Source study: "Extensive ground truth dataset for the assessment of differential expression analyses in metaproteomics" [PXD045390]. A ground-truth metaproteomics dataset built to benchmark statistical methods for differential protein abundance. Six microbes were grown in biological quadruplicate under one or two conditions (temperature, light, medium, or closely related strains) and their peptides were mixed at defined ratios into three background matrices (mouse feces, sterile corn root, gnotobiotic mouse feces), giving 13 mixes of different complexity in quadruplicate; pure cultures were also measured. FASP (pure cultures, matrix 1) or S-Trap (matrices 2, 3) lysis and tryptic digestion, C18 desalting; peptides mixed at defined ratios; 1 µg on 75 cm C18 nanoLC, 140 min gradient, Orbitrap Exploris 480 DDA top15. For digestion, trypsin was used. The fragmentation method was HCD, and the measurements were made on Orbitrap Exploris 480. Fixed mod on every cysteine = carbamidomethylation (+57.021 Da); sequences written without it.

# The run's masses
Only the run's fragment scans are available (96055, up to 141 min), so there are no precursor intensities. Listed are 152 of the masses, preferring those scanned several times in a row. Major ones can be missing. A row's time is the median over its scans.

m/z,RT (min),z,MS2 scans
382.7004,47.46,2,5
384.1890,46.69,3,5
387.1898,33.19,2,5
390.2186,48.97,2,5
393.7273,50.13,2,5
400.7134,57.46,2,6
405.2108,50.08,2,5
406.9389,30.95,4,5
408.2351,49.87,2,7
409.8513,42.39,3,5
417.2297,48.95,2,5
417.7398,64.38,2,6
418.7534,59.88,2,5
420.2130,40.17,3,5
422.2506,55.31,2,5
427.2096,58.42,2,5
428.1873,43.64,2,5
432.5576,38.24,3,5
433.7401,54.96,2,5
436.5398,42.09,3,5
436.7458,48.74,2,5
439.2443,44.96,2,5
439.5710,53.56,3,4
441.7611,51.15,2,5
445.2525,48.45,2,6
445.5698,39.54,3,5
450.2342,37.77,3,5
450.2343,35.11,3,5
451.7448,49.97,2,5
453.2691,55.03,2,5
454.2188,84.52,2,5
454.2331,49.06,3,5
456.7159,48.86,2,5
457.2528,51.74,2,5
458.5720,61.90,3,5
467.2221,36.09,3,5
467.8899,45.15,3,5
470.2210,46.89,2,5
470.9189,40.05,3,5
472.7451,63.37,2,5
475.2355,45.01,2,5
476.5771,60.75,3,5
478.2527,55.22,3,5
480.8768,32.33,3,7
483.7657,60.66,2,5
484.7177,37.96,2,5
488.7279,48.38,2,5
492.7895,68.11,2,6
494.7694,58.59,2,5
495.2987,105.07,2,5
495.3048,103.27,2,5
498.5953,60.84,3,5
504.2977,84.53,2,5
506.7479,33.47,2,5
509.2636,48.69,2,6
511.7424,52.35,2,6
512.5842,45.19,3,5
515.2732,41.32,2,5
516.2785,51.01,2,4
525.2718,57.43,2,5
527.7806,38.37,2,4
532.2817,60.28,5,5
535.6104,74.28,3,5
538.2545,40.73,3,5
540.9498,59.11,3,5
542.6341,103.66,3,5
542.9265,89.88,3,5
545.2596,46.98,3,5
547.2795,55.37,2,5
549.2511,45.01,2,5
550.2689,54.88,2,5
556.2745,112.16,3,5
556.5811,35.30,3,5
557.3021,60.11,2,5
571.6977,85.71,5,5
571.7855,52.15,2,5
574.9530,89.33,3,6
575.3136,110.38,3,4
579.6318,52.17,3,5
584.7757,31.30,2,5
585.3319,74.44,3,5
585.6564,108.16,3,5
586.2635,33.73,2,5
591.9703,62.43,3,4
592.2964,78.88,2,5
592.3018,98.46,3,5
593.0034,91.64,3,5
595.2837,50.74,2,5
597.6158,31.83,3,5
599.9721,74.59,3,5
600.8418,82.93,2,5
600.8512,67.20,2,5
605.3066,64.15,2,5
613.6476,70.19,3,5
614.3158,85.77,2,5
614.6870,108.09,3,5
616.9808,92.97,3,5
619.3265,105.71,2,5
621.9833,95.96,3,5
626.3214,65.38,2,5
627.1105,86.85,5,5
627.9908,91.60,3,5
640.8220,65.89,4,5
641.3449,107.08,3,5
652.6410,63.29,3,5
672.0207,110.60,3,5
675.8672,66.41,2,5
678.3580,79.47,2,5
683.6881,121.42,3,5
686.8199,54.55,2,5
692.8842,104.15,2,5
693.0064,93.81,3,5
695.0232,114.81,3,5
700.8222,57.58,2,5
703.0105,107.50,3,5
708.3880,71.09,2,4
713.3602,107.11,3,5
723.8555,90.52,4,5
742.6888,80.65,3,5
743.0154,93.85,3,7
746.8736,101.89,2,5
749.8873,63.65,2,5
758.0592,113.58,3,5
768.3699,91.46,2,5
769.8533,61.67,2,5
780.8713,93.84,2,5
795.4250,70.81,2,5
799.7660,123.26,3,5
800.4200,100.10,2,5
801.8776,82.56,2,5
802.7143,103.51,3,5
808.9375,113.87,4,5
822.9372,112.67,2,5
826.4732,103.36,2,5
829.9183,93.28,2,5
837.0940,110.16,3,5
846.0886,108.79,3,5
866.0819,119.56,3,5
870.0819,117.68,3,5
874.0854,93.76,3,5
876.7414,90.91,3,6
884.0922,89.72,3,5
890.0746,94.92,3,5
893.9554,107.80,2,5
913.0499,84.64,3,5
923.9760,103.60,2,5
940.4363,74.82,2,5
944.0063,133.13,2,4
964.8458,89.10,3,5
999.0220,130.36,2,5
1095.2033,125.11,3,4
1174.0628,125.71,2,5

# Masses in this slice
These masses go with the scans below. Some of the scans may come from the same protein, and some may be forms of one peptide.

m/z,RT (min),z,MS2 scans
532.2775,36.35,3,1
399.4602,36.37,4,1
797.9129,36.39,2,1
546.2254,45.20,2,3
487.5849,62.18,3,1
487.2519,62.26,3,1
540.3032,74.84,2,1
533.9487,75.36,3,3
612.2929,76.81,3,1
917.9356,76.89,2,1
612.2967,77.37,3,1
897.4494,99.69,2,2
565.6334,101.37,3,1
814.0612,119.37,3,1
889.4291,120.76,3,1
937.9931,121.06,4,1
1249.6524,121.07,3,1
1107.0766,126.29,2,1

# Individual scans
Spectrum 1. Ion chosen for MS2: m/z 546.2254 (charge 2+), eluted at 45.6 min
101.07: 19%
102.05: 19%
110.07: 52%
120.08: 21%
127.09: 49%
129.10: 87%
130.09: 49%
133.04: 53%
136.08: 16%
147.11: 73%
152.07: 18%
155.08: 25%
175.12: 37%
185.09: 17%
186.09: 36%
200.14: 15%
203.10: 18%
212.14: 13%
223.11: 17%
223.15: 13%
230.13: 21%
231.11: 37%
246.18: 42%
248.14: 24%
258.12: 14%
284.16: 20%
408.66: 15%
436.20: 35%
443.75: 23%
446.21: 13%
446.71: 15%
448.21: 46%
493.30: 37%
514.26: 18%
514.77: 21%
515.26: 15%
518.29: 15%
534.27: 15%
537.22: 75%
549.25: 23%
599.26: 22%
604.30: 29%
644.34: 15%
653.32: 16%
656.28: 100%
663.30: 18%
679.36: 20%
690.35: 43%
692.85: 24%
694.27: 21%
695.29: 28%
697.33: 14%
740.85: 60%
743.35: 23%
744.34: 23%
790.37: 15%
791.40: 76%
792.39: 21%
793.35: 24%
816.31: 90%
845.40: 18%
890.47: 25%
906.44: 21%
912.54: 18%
Possible peptides:
#1 QFCGYCTR: 99%
Interpreted peaks: 656.28 = y5, 816.31 = y6, 537.22 = precursor-H2O(2+), 133.04 = C(cam) immonium, 175.12 = y1, 436.20 = y3, 248.14 = a2, 599.26 = y4, 120.08 = F immonium, 101.07 = a1, 136.08 = Y immonium, 408.66 = y6(2+), 258.12 = b2-H2O

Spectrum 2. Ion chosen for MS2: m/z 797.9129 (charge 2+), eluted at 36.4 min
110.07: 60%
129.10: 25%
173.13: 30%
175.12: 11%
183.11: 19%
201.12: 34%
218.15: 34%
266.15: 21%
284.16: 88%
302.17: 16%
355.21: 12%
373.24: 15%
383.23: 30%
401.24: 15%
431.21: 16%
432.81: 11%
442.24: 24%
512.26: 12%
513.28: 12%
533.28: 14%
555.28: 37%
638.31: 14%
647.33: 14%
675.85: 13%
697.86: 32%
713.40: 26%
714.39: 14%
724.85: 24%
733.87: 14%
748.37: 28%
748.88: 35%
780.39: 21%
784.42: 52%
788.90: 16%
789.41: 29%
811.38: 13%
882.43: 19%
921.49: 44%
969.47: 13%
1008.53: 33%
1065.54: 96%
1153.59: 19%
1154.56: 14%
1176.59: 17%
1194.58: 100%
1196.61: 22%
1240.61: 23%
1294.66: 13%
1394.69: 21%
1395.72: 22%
Possible peptides:
#1 VTTVEGSHASLASHAK: 99%
Interpreted peaks: 1194.58 = y12, 1065.54 = y11, 284.16 = b3-H2O, 110.07 = H immonium, 784.42 = y8, 921.49 = y9, 748.88 = y15(2+) isotope, 218.15 = y2, 201.12 = b2, 1008.53 = y10, 697.86 = y14(2+), 173.13 = a2, 383.23 = b4-H2O, 789.41 = precursor-NH3(2+), 748.37 = y15(2+), 713.40 = y7, 129.10 = y1-H2O, 724.85 = b15(2+), 442.24 = y4, 1240.61 = b13, 1394.69 = y14, 882.43 = b9, 1153.59 = b12, 183.11 = b2-H2O, 1176.59 = y12-H2O, 788.90 = precursor-H2O(2+), 302.17 = b3, 431.21 = internal TTVE, 401.24 = b4, 373.24 = a4, 647.33 = y13(2+), 638.31 = y13-H2O(2+), 533.28 = y11(2+), 811.38 = b8, 969.47 = b10, 355.21 = y3, 513.28 = y5, 512.26 = b5-H2O

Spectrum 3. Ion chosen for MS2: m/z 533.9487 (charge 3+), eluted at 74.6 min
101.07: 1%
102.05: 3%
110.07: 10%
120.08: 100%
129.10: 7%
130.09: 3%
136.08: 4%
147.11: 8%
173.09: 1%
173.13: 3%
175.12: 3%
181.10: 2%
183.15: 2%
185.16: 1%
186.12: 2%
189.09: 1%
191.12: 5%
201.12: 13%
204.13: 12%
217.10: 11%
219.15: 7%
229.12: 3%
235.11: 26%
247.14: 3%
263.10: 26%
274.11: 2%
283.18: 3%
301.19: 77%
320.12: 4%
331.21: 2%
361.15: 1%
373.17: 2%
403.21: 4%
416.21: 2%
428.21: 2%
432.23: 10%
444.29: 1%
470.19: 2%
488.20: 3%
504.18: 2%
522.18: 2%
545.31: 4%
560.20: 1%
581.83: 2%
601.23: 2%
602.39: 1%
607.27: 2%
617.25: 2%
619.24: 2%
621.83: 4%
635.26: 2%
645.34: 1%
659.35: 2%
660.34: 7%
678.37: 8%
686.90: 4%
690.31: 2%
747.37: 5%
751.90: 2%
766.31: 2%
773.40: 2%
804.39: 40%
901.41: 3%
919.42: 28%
Possible peptides:
#1 KLWSSGPAGAEIPMR: 45%
#2 KIWSSGPAGAEIPMR: 45%
Interpreted peaks for the first candidate: 403.21 = y3, 102.05 = E immonium, 175.12 = y1, 659.35 = b6, 773.40 = y7, 645.34 = y5
Likely interfering peptide: FDGSDLMPGK [z=2] - 147.11 = y1, 204.13 = y2, 263.10 = b2, 301.19 = y3, 320.12 = b3, 432.23 = y4, 522.18 = b5, 545.31 = y5, 635.26 = b6, 660.34 = y6, 747.37 = y7, 766.31 = b7, 804.39 = y8, 919.42 = y9

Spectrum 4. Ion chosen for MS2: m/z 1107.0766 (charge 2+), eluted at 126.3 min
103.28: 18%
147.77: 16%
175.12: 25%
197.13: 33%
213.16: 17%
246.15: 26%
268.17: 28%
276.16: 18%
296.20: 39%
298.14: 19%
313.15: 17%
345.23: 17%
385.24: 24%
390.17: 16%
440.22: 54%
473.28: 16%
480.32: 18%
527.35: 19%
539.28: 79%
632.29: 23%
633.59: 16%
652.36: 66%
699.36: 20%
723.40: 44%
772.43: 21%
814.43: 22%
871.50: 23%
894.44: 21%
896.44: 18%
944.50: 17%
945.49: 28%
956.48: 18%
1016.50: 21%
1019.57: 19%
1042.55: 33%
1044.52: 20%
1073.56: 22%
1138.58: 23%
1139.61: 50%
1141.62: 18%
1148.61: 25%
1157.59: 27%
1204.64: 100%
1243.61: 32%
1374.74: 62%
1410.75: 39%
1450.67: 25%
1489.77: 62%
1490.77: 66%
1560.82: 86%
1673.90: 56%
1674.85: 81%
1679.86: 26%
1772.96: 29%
Possible peptides:
#1 AGDPVVLADGIGEFVEANIVAR as its M+1 isotope: 90%
Interpreted peaks: 1204.64 = y11, 1560.82 = y15, 539.28 = b6, 652.36 = b7, 1490.77 = y14 isotope, 1489.77 = y14, 1374.74 = y13, 1673.90 = y16, 440.22 = b5, 723.40 = b8, 1042.55 = y20(2+), 197.13 = internal PV, 1772.96 = y17, 246.15 = y2, 175.12 = y1, 871.50 = y8, 772.43 = y7, 480.32 = internal PVVLA, 213.16 = internal VL, 345.23 = y3

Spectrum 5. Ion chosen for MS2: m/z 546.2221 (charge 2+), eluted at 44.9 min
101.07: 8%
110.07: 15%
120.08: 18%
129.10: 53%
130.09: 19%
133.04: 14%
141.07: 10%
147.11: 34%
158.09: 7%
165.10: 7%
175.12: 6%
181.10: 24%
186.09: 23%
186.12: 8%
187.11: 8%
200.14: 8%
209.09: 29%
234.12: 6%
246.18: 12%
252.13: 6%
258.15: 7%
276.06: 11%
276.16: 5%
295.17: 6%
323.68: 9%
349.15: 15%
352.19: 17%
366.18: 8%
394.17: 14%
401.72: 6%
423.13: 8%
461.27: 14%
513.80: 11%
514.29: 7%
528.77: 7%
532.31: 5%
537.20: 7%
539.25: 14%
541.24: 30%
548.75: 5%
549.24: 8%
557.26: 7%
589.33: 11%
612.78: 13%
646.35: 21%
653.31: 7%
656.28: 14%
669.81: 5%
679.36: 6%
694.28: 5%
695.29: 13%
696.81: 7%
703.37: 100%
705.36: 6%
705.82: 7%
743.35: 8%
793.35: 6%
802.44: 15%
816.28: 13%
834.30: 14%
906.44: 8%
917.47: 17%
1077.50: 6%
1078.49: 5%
Possible peptides:
#1 QFCGYCTR: 90%
Interpreted peaks: 120.08 = F immonium, 133.04 = C(cam) immonium, 656.28 = y5, 816.28 = b6, 101.07 = a1, 158.09 = y1-NH3, 175.12 = y1
Likely interfering peptide: EPANFCDVGGGAGKEK [z=3] - 147.11 = y1, 461.27 = y4, 532.31 = y5, 589.33 = y6, 646.35 = y7, 703.37 = y8, 802.44 = y9, 834.30 = b7, 917.47 = y10, 1077.50 = y11

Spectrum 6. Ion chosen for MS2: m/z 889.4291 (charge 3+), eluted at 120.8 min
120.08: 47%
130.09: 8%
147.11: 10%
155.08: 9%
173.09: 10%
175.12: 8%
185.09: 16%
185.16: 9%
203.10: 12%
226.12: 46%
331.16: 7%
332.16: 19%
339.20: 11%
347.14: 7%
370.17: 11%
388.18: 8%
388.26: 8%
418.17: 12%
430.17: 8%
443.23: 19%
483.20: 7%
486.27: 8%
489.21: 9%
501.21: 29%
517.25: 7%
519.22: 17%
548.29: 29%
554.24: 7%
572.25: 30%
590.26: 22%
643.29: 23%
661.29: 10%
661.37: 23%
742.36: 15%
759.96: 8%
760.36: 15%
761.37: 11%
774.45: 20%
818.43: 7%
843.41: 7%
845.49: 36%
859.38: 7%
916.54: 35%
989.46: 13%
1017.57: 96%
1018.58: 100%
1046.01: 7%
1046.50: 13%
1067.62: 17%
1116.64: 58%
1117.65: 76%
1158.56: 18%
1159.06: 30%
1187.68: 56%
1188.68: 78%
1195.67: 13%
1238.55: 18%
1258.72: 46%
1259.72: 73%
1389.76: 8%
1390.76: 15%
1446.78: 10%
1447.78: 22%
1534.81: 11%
Possible peptides:
#1 TTFPQIFIGADHVGGCDDLFALDR as its M+1 isotope: 90%
Interpreted peaks: 120.08 = F immonium, 1159.06 = y21(2+) isotope, 332.16 = b3-H2O, 1158.56 = y21(2+), 1238.55 = y11, 185.09 = b2-H2O, 989.46 = y18(2+), 203.10 = b2, 175.12 = y1, 859.38 = y16(2+), 554.24 = y9-NH3(2+), 1046.01 = y19(2+)

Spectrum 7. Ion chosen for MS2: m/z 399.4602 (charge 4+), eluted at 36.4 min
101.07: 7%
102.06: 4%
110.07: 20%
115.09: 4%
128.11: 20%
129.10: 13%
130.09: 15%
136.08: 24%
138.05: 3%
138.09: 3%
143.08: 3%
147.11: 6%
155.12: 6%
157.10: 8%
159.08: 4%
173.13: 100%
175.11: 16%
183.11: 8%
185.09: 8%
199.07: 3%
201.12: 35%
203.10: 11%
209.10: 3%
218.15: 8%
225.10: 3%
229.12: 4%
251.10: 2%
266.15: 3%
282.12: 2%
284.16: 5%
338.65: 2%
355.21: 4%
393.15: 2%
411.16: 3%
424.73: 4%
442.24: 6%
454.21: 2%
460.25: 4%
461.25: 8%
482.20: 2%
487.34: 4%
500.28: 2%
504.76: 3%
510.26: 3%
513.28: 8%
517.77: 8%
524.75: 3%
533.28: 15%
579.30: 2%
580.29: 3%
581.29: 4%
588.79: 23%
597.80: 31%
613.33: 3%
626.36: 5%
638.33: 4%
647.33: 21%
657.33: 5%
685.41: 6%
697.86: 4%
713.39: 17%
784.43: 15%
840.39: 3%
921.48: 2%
The same neutral mass as scan 2, at another charge and at about the same time. Recurring here: that scan's y4, y5, y7, y8, y9, y11(2+), y13(2+) and y14(2+).
Possible peptides:
#1 VTTVEGSHASLASHAK: 99%
Interpreted peaks: 173.13 = a2, 201.12 = b2, 597.80 = y12(2+), 588.79 = y12-H2O(2+), 647.33 = y13(2+), 110.07 = H immonium, 713.39 = y7, 175.11 = internal TT-CO, 533.28 = y11(2+), 130.09 = y1-NH3, 784.43 = y8, 129.10 = y1-H2O, 203.10 = internal TT, 185.09 = internal TT-H2O, 461.25 = y9(2+), 218.15 = y2, 513.28 = y5, 183.11 = b2-H2O, 442.24 = y4, 147.11 = y1, 284.16 = b3-H2O, 626.36 = y6, 638.33 = y13-H2O(2+), 102.06 = E immonium, 159.08 = internal AS, 355.21 = y3, 697.86 = y14(2+), 229.12 = internal VE, 411.16 = internal EGSH, 225.10 = internal SH, 524.75 = y11-NH3(2+), 209.10 = internal HA, 504.76 = y10(2+), 921.48 = y9, 282.12 = internal GSH

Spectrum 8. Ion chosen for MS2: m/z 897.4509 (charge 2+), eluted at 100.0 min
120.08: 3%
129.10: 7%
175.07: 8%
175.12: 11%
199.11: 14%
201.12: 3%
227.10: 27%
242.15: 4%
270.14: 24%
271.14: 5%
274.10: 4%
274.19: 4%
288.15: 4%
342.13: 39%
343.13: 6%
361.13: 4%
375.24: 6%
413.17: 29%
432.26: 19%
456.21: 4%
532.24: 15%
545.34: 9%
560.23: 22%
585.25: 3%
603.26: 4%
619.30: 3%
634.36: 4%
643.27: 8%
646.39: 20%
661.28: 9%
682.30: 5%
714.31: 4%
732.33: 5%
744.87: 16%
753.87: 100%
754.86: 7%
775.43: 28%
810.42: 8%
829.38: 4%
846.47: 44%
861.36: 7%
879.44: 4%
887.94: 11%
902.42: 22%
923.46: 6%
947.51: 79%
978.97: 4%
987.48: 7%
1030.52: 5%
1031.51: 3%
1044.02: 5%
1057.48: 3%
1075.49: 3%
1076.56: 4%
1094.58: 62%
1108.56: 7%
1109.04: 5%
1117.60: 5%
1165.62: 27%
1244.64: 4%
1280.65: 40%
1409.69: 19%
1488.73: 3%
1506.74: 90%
Possible peptides:
#1 SSIPEDAFTAETLGTVR: 99%
Interpreted peaks: 753.87 = y14(2+), 1506.74 = y14, 947.51 = y9, 1094.58 = y10, 846.47 = y8, 1280.65 = y12, 342.13 = internal PED, 413.17 = internal PEDA, 775.43 = y7, 1165.62 = y11, 227.10 = internal PE, 270.14 = b3-H2O, 560.23 = internal PEDAF, 646.39 = y6, 1409.69 = y13, 432.26 = y4, 744.87 = y14-H2O(2+), 199.11 = internal PE-CO, 175.12 = y1, 545.34 = y5, 661.28 = internal PEDAFT, 175.07 = b2, 810.42 = y15(2+), 375.24 = y3, 682.30 = b7-H2O, 274.19 = y2, 288.15 = b3, 1488.73 = y14-H2O, 120.08 = F immonium, 201.12 = internal SI
Likely interfering peptide: TGDSLELQMENGGITLKPADEDLSR [z=3] - 274.10 = b3, 361.13 = b4, 603.26 = b6, 619.30 = y5, 902.42 = y8, 1030.52 = y9, 1244.64 = y11

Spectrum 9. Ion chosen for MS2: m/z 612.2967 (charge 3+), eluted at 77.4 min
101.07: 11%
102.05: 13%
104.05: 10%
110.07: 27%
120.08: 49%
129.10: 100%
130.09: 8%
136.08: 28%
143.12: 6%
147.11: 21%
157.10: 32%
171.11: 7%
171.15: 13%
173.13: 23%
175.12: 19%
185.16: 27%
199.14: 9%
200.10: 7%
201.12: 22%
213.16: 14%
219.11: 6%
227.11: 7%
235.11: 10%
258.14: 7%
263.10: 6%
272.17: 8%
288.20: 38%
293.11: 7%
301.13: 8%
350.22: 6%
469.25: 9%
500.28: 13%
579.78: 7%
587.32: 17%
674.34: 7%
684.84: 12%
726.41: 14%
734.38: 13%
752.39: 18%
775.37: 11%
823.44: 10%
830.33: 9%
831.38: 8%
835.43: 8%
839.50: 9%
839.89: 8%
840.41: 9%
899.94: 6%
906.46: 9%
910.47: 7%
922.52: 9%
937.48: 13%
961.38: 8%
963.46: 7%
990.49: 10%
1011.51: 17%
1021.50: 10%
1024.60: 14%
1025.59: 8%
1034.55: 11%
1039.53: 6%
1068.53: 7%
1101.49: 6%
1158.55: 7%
Possible peptides:
#1 GVEYVEHDATFSPDLR: 90%
Interpreted peaks: 129.10 = a2, 120.08 = F immonium, 288.20 = y2, 157.10 = b2, 136.08 = Y immonium, 110.07 = H immonium, 175.12 = y1, 587.32 = y5, 500.28 = y4, 102.05 = E immonium, 734.38 = y6, 775.37 = y13(2+), 235.11 = internal FS, 1021.50 = y9, 906.46 = y8, 831.38 = y14-NH3(2+), 839.89 = y14(2+), 835.43 = y7, 579.78 = y10(2+), 258.14 = a3, 1158.55 = y10, 293.11 = internal EY, 1101.49 = b10

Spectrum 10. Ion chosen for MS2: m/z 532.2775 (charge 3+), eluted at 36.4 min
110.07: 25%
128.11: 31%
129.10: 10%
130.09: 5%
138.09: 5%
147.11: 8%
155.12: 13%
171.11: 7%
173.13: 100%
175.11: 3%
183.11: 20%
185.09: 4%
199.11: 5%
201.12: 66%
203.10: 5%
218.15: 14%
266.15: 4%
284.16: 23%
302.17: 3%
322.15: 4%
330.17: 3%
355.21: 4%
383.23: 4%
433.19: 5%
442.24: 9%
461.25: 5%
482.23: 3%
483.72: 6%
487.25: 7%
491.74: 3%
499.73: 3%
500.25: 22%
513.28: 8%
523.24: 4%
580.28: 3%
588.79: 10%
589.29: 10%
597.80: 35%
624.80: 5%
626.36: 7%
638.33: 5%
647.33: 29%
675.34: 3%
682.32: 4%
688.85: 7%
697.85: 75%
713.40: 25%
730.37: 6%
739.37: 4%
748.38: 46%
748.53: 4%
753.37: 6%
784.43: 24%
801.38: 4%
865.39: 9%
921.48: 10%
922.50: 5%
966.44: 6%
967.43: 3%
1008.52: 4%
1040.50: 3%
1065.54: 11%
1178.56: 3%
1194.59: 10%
Same neutral mass as scan 2, at another charge and at about the same time. Recurring here: that scan's y8, y9, y10, y11, y12, y13(2+), y14(2+) and y15(2+).
Possible peptides:
#1 VTTVEGSHASLASHAK: 99%
Interpreted peaks: 173.13 = a2, 697.85 = y14(2+), 201.12 = b2, 748.38 = y15(2+), 597.80 = y12(2+), 647.33 = y13(2+), 713.40 = y7, 110.07 = H immonium, 784.43 = y8, 284.16 = b3-H2O, 183.11 = b2-H2O, 218.15 = y2, 1065.54 = y11, 129.10 = y1-H2O, 1194.59 = y12, 589.29 = y12-NH3(2+), 588.79 = y12-H2O(2+), 921.48 = y9, 442.24 = y4, 513.28 = y5, 147.11 = y1, 688.85 = y14-H2O(2+), 626.36 = y6, 130.09 = y1-NH3, 203.10 = internal TT, 461.25 = y9(2+), 638.33 = y13-H2O(2+), 1008.52 = y10, 355.21 = y3, 739.37 = y15-H2O(2+), 185.09 = internal TT-H2O, 383.23 = b4-H2O, 330.17 = internal TVE, 175.11 = internal TT-CO, 302.17 = b3

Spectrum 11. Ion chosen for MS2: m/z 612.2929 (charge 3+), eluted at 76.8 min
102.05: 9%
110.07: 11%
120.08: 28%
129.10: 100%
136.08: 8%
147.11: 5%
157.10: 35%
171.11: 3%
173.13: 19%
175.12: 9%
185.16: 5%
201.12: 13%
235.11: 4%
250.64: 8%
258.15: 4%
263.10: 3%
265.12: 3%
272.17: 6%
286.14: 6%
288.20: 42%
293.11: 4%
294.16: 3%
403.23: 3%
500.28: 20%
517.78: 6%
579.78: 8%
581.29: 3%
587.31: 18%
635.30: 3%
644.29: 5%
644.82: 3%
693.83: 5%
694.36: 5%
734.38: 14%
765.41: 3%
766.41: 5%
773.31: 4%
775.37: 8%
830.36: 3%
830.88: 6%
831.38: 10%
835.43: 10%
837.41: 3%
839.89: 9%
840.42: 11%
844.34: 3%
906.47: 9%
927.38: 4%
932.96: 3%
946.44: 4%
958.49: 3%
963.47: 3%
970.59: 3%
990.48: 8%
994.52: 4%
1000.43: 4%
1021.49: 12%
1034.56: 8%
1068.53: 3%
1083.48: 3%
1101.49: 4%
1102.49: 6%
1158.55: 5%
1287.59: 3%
The same precursor as scan 9. Recurring here: that scan's y6, y7, y8, y9, y10, y10(2+), y13(2+) and y14(2+).
Possible peptides:
#1 GVEYVEHDATFSPDLR: 99%
Interpreted peaks: 129.10 = a2, 288.20 = y2, 157.10 = b2, 120.08 = F immonium, 500.28 = y4, 587.31 = y5, 734.38 = y6, 1021.49 = y9, 110.07 = H immonium, 831.38 = y14-NH3(2+), 835.43 = y7, 839.89 = y14(2+), 906.47 = y8, 102.05 = E immonium, 175.12 = y1, 579.78 = y10(2+), 136.08 = Y immonium, 250.64 = y4(2+), 775.37 = y13(2+), 286.14 = b3, 830.88 = b15(2+), 644.29 = y11(2+), 1158.55 = y10, 693.83 = y12(2+), 1000.43 = b9, 1101.49 = b10, 258.15 = a3, 293.11 = internal EY, 235.11 = internal FS, 1083.48 = b10-H2O, 294.16 = y5(2+), 265.12 = internal EY-CO, 1287.59 = y11, 403.23 = y3

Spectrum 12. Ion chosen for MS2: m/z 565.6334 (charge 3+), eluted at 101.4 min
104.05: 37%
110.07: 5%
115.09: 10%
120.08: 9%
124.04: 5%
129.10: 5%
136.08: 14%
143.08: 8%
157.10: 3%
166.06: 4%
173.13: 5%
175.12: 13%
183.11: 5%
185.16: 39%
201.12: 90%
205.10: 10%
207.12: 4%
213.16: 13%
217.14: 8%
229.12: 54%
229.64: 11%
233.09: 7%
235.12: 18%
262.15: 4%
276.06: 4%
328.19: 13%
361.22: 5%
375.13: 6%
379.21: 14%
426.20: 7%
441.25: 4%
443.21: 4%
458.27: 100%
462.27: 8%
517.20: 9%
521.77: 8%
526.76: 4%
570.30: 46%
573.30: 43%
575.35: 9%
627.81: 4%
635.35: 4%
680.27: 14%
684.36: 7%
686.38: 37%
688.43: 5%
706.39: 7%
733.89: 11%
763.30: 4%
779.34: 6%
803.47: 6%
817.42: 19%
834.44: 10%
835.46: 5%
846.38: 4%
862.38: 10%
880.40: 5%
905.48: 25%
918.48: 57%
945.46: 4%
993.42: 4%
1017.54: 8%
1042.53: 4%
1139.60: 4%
Possible peptides:
#1 DLVLDPHAQAFLAER: 99%
Interpreted peaks: 201.12 = a2, 229.12 = b2, 570.30 = y10(2+), 905.48 = y8, 817.42 = y7-NH3, 328.19 = b3, 175.12 = y1, 733.89 = y13(2+), 834.44 = y7, 120.08 = F immonium, 521.77 = y9(2+), 684.36 = y12(2+), 706.39 = y6, 110.07 = H immonium, 1139.60 = y10, 627.81 = y11(2+), 635.35 = y5, 1042.53 = y9
Likely interfering peptide: AADCVYVTMIDPVSR [z=3] - 143.08 = b2, 262.15 = y2, 361.22 = y3, 458.27 = y4, 517.20 = b5, 573.30 = y5, 680.27 = b6, 686.38 = y6, 779.34 = b7, 1017.54 = y9

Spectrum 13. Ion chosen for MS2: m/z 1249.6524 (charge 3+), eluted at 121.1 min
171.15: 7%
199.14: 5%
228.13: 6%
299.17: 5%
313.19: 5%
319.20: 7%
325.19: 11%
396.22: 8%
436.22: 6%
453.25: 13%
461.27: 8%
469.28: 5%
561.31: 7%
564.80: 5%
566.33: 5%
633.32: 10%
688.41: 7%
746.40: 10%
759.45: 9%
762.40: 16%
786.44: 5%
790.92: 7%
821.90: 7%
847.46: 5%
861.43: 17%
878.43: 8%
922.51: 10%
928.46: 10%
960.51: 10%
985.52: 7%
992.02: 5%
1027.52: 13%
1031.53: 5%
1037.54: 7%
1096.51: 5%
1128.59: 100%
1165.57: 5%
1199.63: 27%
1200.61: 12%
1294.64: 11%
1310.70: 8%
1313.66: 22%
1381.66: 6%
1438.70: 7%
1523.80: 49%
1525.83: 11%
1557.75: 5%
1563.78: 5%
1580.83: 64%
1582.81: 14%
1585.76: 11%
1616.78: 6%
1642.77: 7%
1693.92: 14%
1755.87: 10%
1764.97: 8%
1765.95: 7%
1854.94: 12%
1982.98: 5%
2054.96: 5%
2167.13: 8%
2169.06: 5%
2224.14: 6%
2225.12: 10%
Possible peptides:
#1 VVPAHALAYDQESGFGLVQALGPLNAPAVDLGDAATAK: 99%
Interpreted peaks: 1128.59 = y12, 1580.83 = y17, 1523.80 = y16, 1199.63 = y13, 1313.66 = y14, 861.43 = y9, 762.40 = y16(2+), 1693.92 = y18, 1027.52 = b20(2+), 1854.94 = b18, 325.19 = internal PLN, 1585.76 = b15, 1294.64 = b12, 960.51 = y10, 922.51 = b9, 746.40 = y8, 633.32 = y7, 1755.87 = b17, 759.45 = b8, 878.43 = b17(2+), 396.22 = internal PLNA, 2167.13 = b21, 1764.97 = y19, 461.27 = y5, 821.90 = b16(2+), 1438.70 = b14, 1642.77 = b16, 1037.54 = b10, 561.31 = internal PAHALA, 790.92 = y17(2+), 171.15 = a2, 319.20 = y3, 688.41 = b7, 1381.66 = b13, 2224.14 = b22, 228.13 = internal VQ, 1982.98 = b19, 299.17 = internal VQA, 1031.53 = y11, 199.14 = b2, 992.02 = b19(2+), 1563.78 = y17-NH3, 847.46 = y18(2+), 313.19 = internal QAL, 564.80 = y12(2+)

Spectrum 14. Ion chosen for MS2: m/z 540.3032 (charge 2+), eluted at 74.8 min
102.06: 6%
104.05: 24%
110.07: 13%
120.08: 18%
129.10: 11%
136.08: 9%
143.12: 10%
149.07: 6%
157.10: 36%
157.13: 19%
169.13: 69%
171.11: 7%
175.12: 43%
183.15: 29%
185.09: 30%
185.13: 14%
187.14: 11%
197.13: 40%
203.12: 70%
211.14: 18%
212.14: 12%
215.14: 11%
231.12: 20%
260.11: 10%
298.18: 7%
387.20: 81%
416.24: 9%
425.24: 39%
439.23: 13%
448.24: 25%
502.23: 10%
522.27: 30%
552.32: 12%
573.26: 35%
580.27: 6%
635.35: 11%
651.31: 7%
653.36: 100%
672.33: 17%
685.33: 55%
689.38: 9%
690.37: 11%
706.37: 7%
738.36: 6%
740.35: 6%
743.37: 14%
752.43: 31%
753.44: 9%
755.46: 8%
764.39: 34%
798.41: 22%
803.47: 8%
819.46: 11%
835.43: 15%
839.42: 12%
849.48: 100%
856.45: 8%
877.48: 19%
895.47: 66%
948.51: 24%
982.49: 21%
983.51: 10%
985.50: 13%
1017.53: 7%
Possible peptides:
#1 MVPVTIYTR: 90%
Interpreted peaks: 849.48 = y7, 653.36 = y5, 203.12 = a2, 175.12 = y1, 425.24 = y7(2+), 752.43 = y6, 104.05 = M immonium, 231.12 = b2, 439.23 = y3, 635.35 = y5-H2O, 416.24 = y7-H2O(2+), 136.08 = Y immonium, 298.18 = internal PVT
Likely interfering peptide: IAAEHLELAVADPDR [z=3] - 185.13 = b2, 387.20 = y3, 502.23 = y4, 522.27 = b5, 573.26 = y5, 672.33 = y6, 743.37 = y7, 764.39 = b7, 856.45 = y8, 877.48 = b8, 948.51 = b9, 985.50 = y9

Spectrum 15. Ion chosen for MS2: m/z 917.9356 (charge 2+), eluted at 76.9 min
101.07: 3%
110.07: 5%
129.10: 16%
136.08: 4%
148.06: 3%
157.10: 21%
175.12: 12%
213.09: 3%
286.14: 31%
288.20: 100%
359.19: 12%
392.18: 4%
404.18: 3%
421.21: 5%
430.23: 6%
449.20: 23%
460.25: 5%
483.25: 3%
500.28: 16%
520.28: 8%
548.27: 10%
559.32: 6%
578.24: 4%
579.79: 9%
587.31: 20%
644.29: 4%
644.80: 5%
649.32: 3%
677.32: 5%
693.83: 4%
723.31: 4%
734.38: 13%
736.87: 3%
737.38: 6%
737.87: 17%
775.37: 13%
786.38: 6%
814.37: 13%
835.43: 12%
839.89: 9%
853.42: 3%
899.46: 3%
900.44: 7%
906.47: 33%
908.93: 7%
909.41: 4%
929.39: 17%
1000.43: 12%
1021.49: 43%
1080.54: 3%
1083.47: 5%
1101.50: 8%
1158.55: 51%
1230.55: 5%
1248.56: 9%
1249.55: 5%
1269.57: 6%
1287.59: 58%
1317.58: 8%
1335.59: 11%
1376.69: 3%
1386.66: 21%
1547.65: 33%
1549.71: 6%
Same neutral mass as scan 11, in a different charge state and at about the same time. The peaks in common include that scan's y8, y9, y10, y10(2+), y11, y12(2+), y13(2+) and y14(2+).
Possible peptides:
#1 GVEYVEHDATFSPDLR: 99%
Interpreted peaks: 288.20 = y2, 1287.59 = y11, 1158.55 = y10, 1021.49 = y9, 1547.65 = b14, 906.47 = y8, 286.14 = b3, 449.20 = b4, 157.10 = b2, 1386.66 = y12, 587.31 = y5, 929.39 = b8, 129.10 = a2, 500.28 = y4, 814.37 = b7, 775.37 = y13(2+), 734.38 = y6, 835.43 = y7, 175.12 = y1, 1000.43 = b9, 1335.59 = b12, 548.27 = b5, 839.89 = y14(2+), 579.79 = y10(2+), 1248.56 = b11, 1317.58 = b12-H2O, 520.28 = a5, 1101.50 = b10, 908.93 = precursor-H2O(2+), 1549.71 = y13, 1269.57 = y11-H2O, 110.07 = H immonium, 1230.55 = b11-H2O, 677.32 = b6, 421.21 = a4, 1083.47 = b10-H2O, 693.83 = y12(2+), 136.08 = Y immonium, 909.41 = precursor-NH3(2+), 392.18 = internal VEY, 649.32 = a6, 483.25 = y4-NH3, 213.09 = internal PD

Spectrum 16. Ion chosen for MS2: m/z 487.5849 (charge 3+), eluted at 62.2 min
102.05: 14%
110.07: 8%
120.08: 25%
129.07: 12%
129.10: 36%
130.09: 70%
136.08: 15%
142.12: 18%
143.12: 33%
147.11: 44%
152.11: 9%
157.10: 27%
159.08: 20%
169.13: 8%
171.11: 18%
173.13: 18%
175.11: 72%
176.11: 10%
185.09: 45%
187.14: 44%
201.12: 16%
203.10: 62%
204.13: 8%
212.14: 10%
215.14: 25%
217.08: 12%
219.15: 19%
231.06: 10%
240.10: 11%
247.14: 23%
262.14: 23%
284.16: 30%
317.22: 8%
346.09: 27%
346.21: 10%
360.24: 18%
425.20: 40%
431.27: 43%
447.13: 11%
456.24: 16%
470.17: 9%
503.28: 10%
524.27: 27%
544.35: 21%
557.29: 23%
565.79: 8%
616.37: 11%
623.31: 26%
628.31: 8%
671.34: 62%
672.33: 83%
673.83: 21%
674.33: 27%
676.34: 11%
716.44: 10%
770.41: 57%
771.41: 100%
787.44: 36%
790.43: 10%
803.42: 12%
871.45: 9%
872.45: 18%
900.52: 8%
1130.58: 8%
Possible peptides:
#1 LTDDDLDQIAGKR as its M+1 isotope: 99%
Interpreted peaks: 771.41 = y7-NH3 isotope, 770.41 = y7-NH3, 187.14 = a2, 431.27 = y4, 787.44 = y7, 674.33 = y12(2+) isotope, 346.09 = internal DDD, 623.31 = y11(2+), 215.14 = b2, 673.83 = y12(2+), 544.35 = y5, 360.24 = y3, 447.13 = internal TDDD, 565.79 = y10(2+), 900.52 = y8, 1130.58 = y10

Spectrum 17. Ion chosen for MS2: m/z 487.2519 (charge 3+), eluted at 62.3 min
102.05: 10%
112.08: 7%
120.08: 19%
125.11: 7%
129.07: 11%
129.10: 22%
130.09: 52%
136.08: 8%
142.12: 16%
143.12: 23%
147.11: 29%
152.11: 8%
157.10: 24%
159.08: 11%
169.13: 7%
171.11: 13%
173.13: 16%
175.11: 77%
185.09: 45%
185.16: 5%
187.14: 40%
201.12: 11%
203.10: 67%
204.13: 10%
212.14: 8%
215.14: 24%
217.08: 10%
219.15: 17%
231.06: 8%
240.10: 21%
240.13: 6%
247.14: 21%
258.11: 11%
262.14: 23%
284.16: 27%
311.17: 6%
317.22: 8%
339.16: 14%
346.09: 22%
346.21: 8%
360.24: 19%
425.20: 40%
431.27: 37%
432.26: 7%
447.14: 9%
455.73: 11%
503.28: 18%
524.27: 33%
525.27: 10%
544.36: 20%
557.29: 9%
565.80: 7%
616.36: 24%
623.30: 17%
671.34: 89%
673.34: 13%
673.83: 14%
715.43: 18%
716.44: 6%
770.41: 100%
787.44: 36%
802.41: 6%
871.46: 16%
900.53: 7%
Possible peptides:
#1 LTDDDLDQIAGKR: 99%
Interpreted peaks: 770.41 = y7-NH3, 187.14 = a2, 431.27 = y4, 787.44 = y7, 215.14 = b2, 346.09 = internal DDD, 544.36 = y5, 360.24 = y3, 623.30 = y11(2+), 673.83 = y12(2+), 447.14 = internal TDDD, 565.80 = y10(2+), 900.53 = y8
Likely interfering peptide: TTVFVYDK [z=2] - 147.11 = y1, 203.10 = b2, 262.14 = y2, 425.20 = y3, 524.27 = y4, 671.34 = y5, 871.46 = y7

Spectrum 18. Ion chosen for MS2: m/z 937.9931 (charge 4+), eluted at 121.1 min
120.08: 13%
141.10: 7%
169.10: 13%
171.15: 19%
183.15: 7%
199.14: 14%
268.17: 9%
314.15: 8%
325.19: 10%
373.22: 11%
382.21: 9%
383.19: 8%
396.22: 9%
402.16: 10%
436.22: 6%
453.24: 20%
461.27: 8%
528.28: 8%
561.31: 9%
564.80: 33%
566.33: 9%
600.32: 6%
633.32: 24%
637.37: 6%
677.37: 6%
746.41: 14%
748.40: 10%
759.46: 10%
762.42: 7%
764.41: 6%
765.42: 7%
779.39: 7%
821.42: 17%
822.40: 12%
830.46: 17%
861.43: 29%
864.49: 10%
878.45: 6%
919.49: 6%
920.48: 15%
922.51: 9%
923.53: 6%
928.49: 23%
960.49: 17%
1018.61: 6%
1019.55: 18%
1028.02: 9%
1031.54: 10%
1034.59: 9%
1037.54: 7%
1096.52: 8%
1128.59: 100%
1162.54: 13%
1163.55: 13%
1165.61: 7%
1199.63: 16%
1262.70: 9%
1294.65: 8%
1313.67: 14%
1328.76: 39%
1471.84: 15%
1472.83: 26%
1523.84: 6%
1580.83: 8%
Possible peptides:
#1 VVPAHALAYDQESGFGLVQALGPLNAPAVDLGDAATAK as its M+2 isotope: 85%
Interpreted peaks: 1128.59 = y12, 564.80 = y12(2+), 861.43 = y9, 633.32 = y7, 171.15 = a2, 1019.55 = b10-H2O, 960.49 = y10, 1199.63 = y13, 199.14 = b2, 1313.67 = y14, 746.41 = y8, 120.08 = F immonium, 169.10 = internal PA, 759.46 = b8, 402.16 = internal QESG, 325.19 = internal PLN, 1031.54 = y11, 396.22 = internal PLNA, 922.51 = b9, 268.17 = internal VPA, 382.21 = internal GPLN, 1580.83 = y17, 383.19 = internal PAVD, 1294.65 = b12, 461.27 = y5, 1037.54 = b10, 141.10 = internal PA-CO, 762.42 = y16(2+), 1165.61 = b11, 600.32 = y13(2+), 878.45 = b17(2+)

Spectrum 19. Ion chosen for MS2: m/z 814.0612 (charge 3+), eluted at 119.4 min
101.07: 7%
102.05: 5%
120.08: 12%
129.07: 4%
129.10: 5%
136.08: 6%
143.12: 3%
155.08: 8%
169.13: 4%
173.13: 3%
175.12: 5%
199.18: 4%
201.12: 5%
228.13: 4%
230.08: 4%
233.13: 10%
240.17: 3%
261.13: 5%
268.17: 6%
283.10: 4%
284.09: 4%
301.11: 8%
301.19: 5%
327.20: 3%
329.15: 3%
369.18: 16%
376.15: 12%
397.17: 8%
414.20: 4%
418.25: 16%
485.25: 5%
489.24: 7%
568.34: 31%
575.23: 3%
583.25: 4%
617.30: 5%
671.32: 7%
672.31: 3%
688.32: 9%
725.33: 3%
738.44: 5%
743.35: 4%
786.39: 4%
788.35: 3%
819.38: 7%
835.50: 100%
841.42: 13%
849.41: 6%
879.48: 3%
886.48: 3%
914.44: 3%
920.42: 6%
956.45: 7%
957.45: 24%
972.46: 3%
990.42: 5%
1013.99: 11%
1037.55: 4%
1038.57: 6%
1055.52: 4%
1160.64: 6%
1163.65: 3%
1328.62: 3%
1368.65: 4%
Possible peptides:
#1 QGDIISEIRDEEVDGLADFYR: 99%
Interpreted peaks: 957.45 = y16(2+), 841.42 = y7, 120.08 = F immonium, 1013.99 = y17(2+), 397.17 = b4-NH3, 301.11 = b3, 956.45 = y8, 101.07 = a1, 671.32 = y5, 136.08 = Y immonium, 849.41 = y14(2+), 485.25 = y3, 102.05 = E immonium, 175.12 = y1, 284.09 = b3-NH3, 743.35 = b7, 283.10 = b3-H2O, 414.20 = b4, 1055.52 = y9, 1368.65 = b12-NH3, 583.25 = y4-NH3

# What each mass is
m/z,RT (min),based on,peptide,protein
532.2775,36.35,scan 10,VTTVEGSHASLASHAK,Conserved hypothetical exported protein (Q1MGU5)
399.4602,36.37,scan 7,VTTVEGSHASLASHAK,Conserved hypothetical exported protein (Q1MGU5)
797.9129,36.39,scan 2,VTTVEGSHASLASHAK,Conserved hypothetical exported protein (Q1MGU5)
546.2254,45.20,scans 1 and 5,QFCGYCTR,grxC
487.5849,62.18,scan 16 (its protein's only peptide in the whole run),LTDDDLDQIAGKR as its M+1 isotope,CsbD-like domain-containing protein (Q1MGW8) (rests on one peptide)
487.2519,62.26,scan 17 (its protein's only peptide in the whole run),LTDDDLDQIAGKR,CsbD-like domain-containing protein (Q1MGW8) (rests on one peptide)
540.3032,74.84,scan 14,MVPVTIYTR,grxC
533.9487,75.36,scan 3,KLWSSGPAGAEIPMR (I or L uncertain),Serine protease (Q1MJE6)
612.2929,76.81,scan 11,GVEYVEHDATFSPDLR,grxC
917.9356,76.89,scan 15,GVEYVEHDATFSPDLR,grxC
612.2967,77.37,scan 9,GVEYVEHDATFSPDLR,grxC
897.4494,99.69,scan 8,SSIPEDAFTAETLGTVR,Serine protease (Q1MJE6)
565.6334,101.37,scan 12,DLVLDPHAQAFLAER,Conserved hypothetical exported protein (Q1MGU5)
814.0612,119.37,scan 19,QGDIISEIRDEEVDGLADFYR,Serine protease (Q1MJE6)
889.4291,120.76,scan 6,TTFPQIFIGADHVGGCDDLFALDR as its M+1 isotope,grxC
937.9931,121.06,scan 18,VVPAHALAYDQESGFGLVQALGPLNAPAVDLGDAATAK as its M+2 isotope,Serine protease (Q1MJE6)
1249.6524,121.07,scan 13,VVPAHALAYDQESGFGLVQALGPLNAPAVDLGDAATAK,Serine protease (Q1MJE6)
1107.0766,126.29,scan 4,AGDPVVLADGIGEFVEANIVAR as its M+1 isotope,Serine protease (Q1MJE6)

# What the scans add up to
- Scans 1, 5, 6, 9, 11, 14 and 15: 4 peptides of Glutaredoxin (grxC, Q1MBA6, Rhizobium johnstonii). These scans cover residues 1-17, 26-41 and 52-75 of its 85 residues.
- Scans 2, 7, 10 and 12: 2 peptides of Conserved hypothetical exported protein (RL2333, Q1MGU5, Rhizobium johnstonii). These scans cover residues 209-223 and 228-243 of its 256 residues.
- Scans 3, 4, 8, 13, 18 and 19: 5 peptides of Serine protease (RL1419, Q1MJE6, Rhizobium johnstonii). These scans cover residues 44-60, 95-154 and 268-303 of its 330 residues.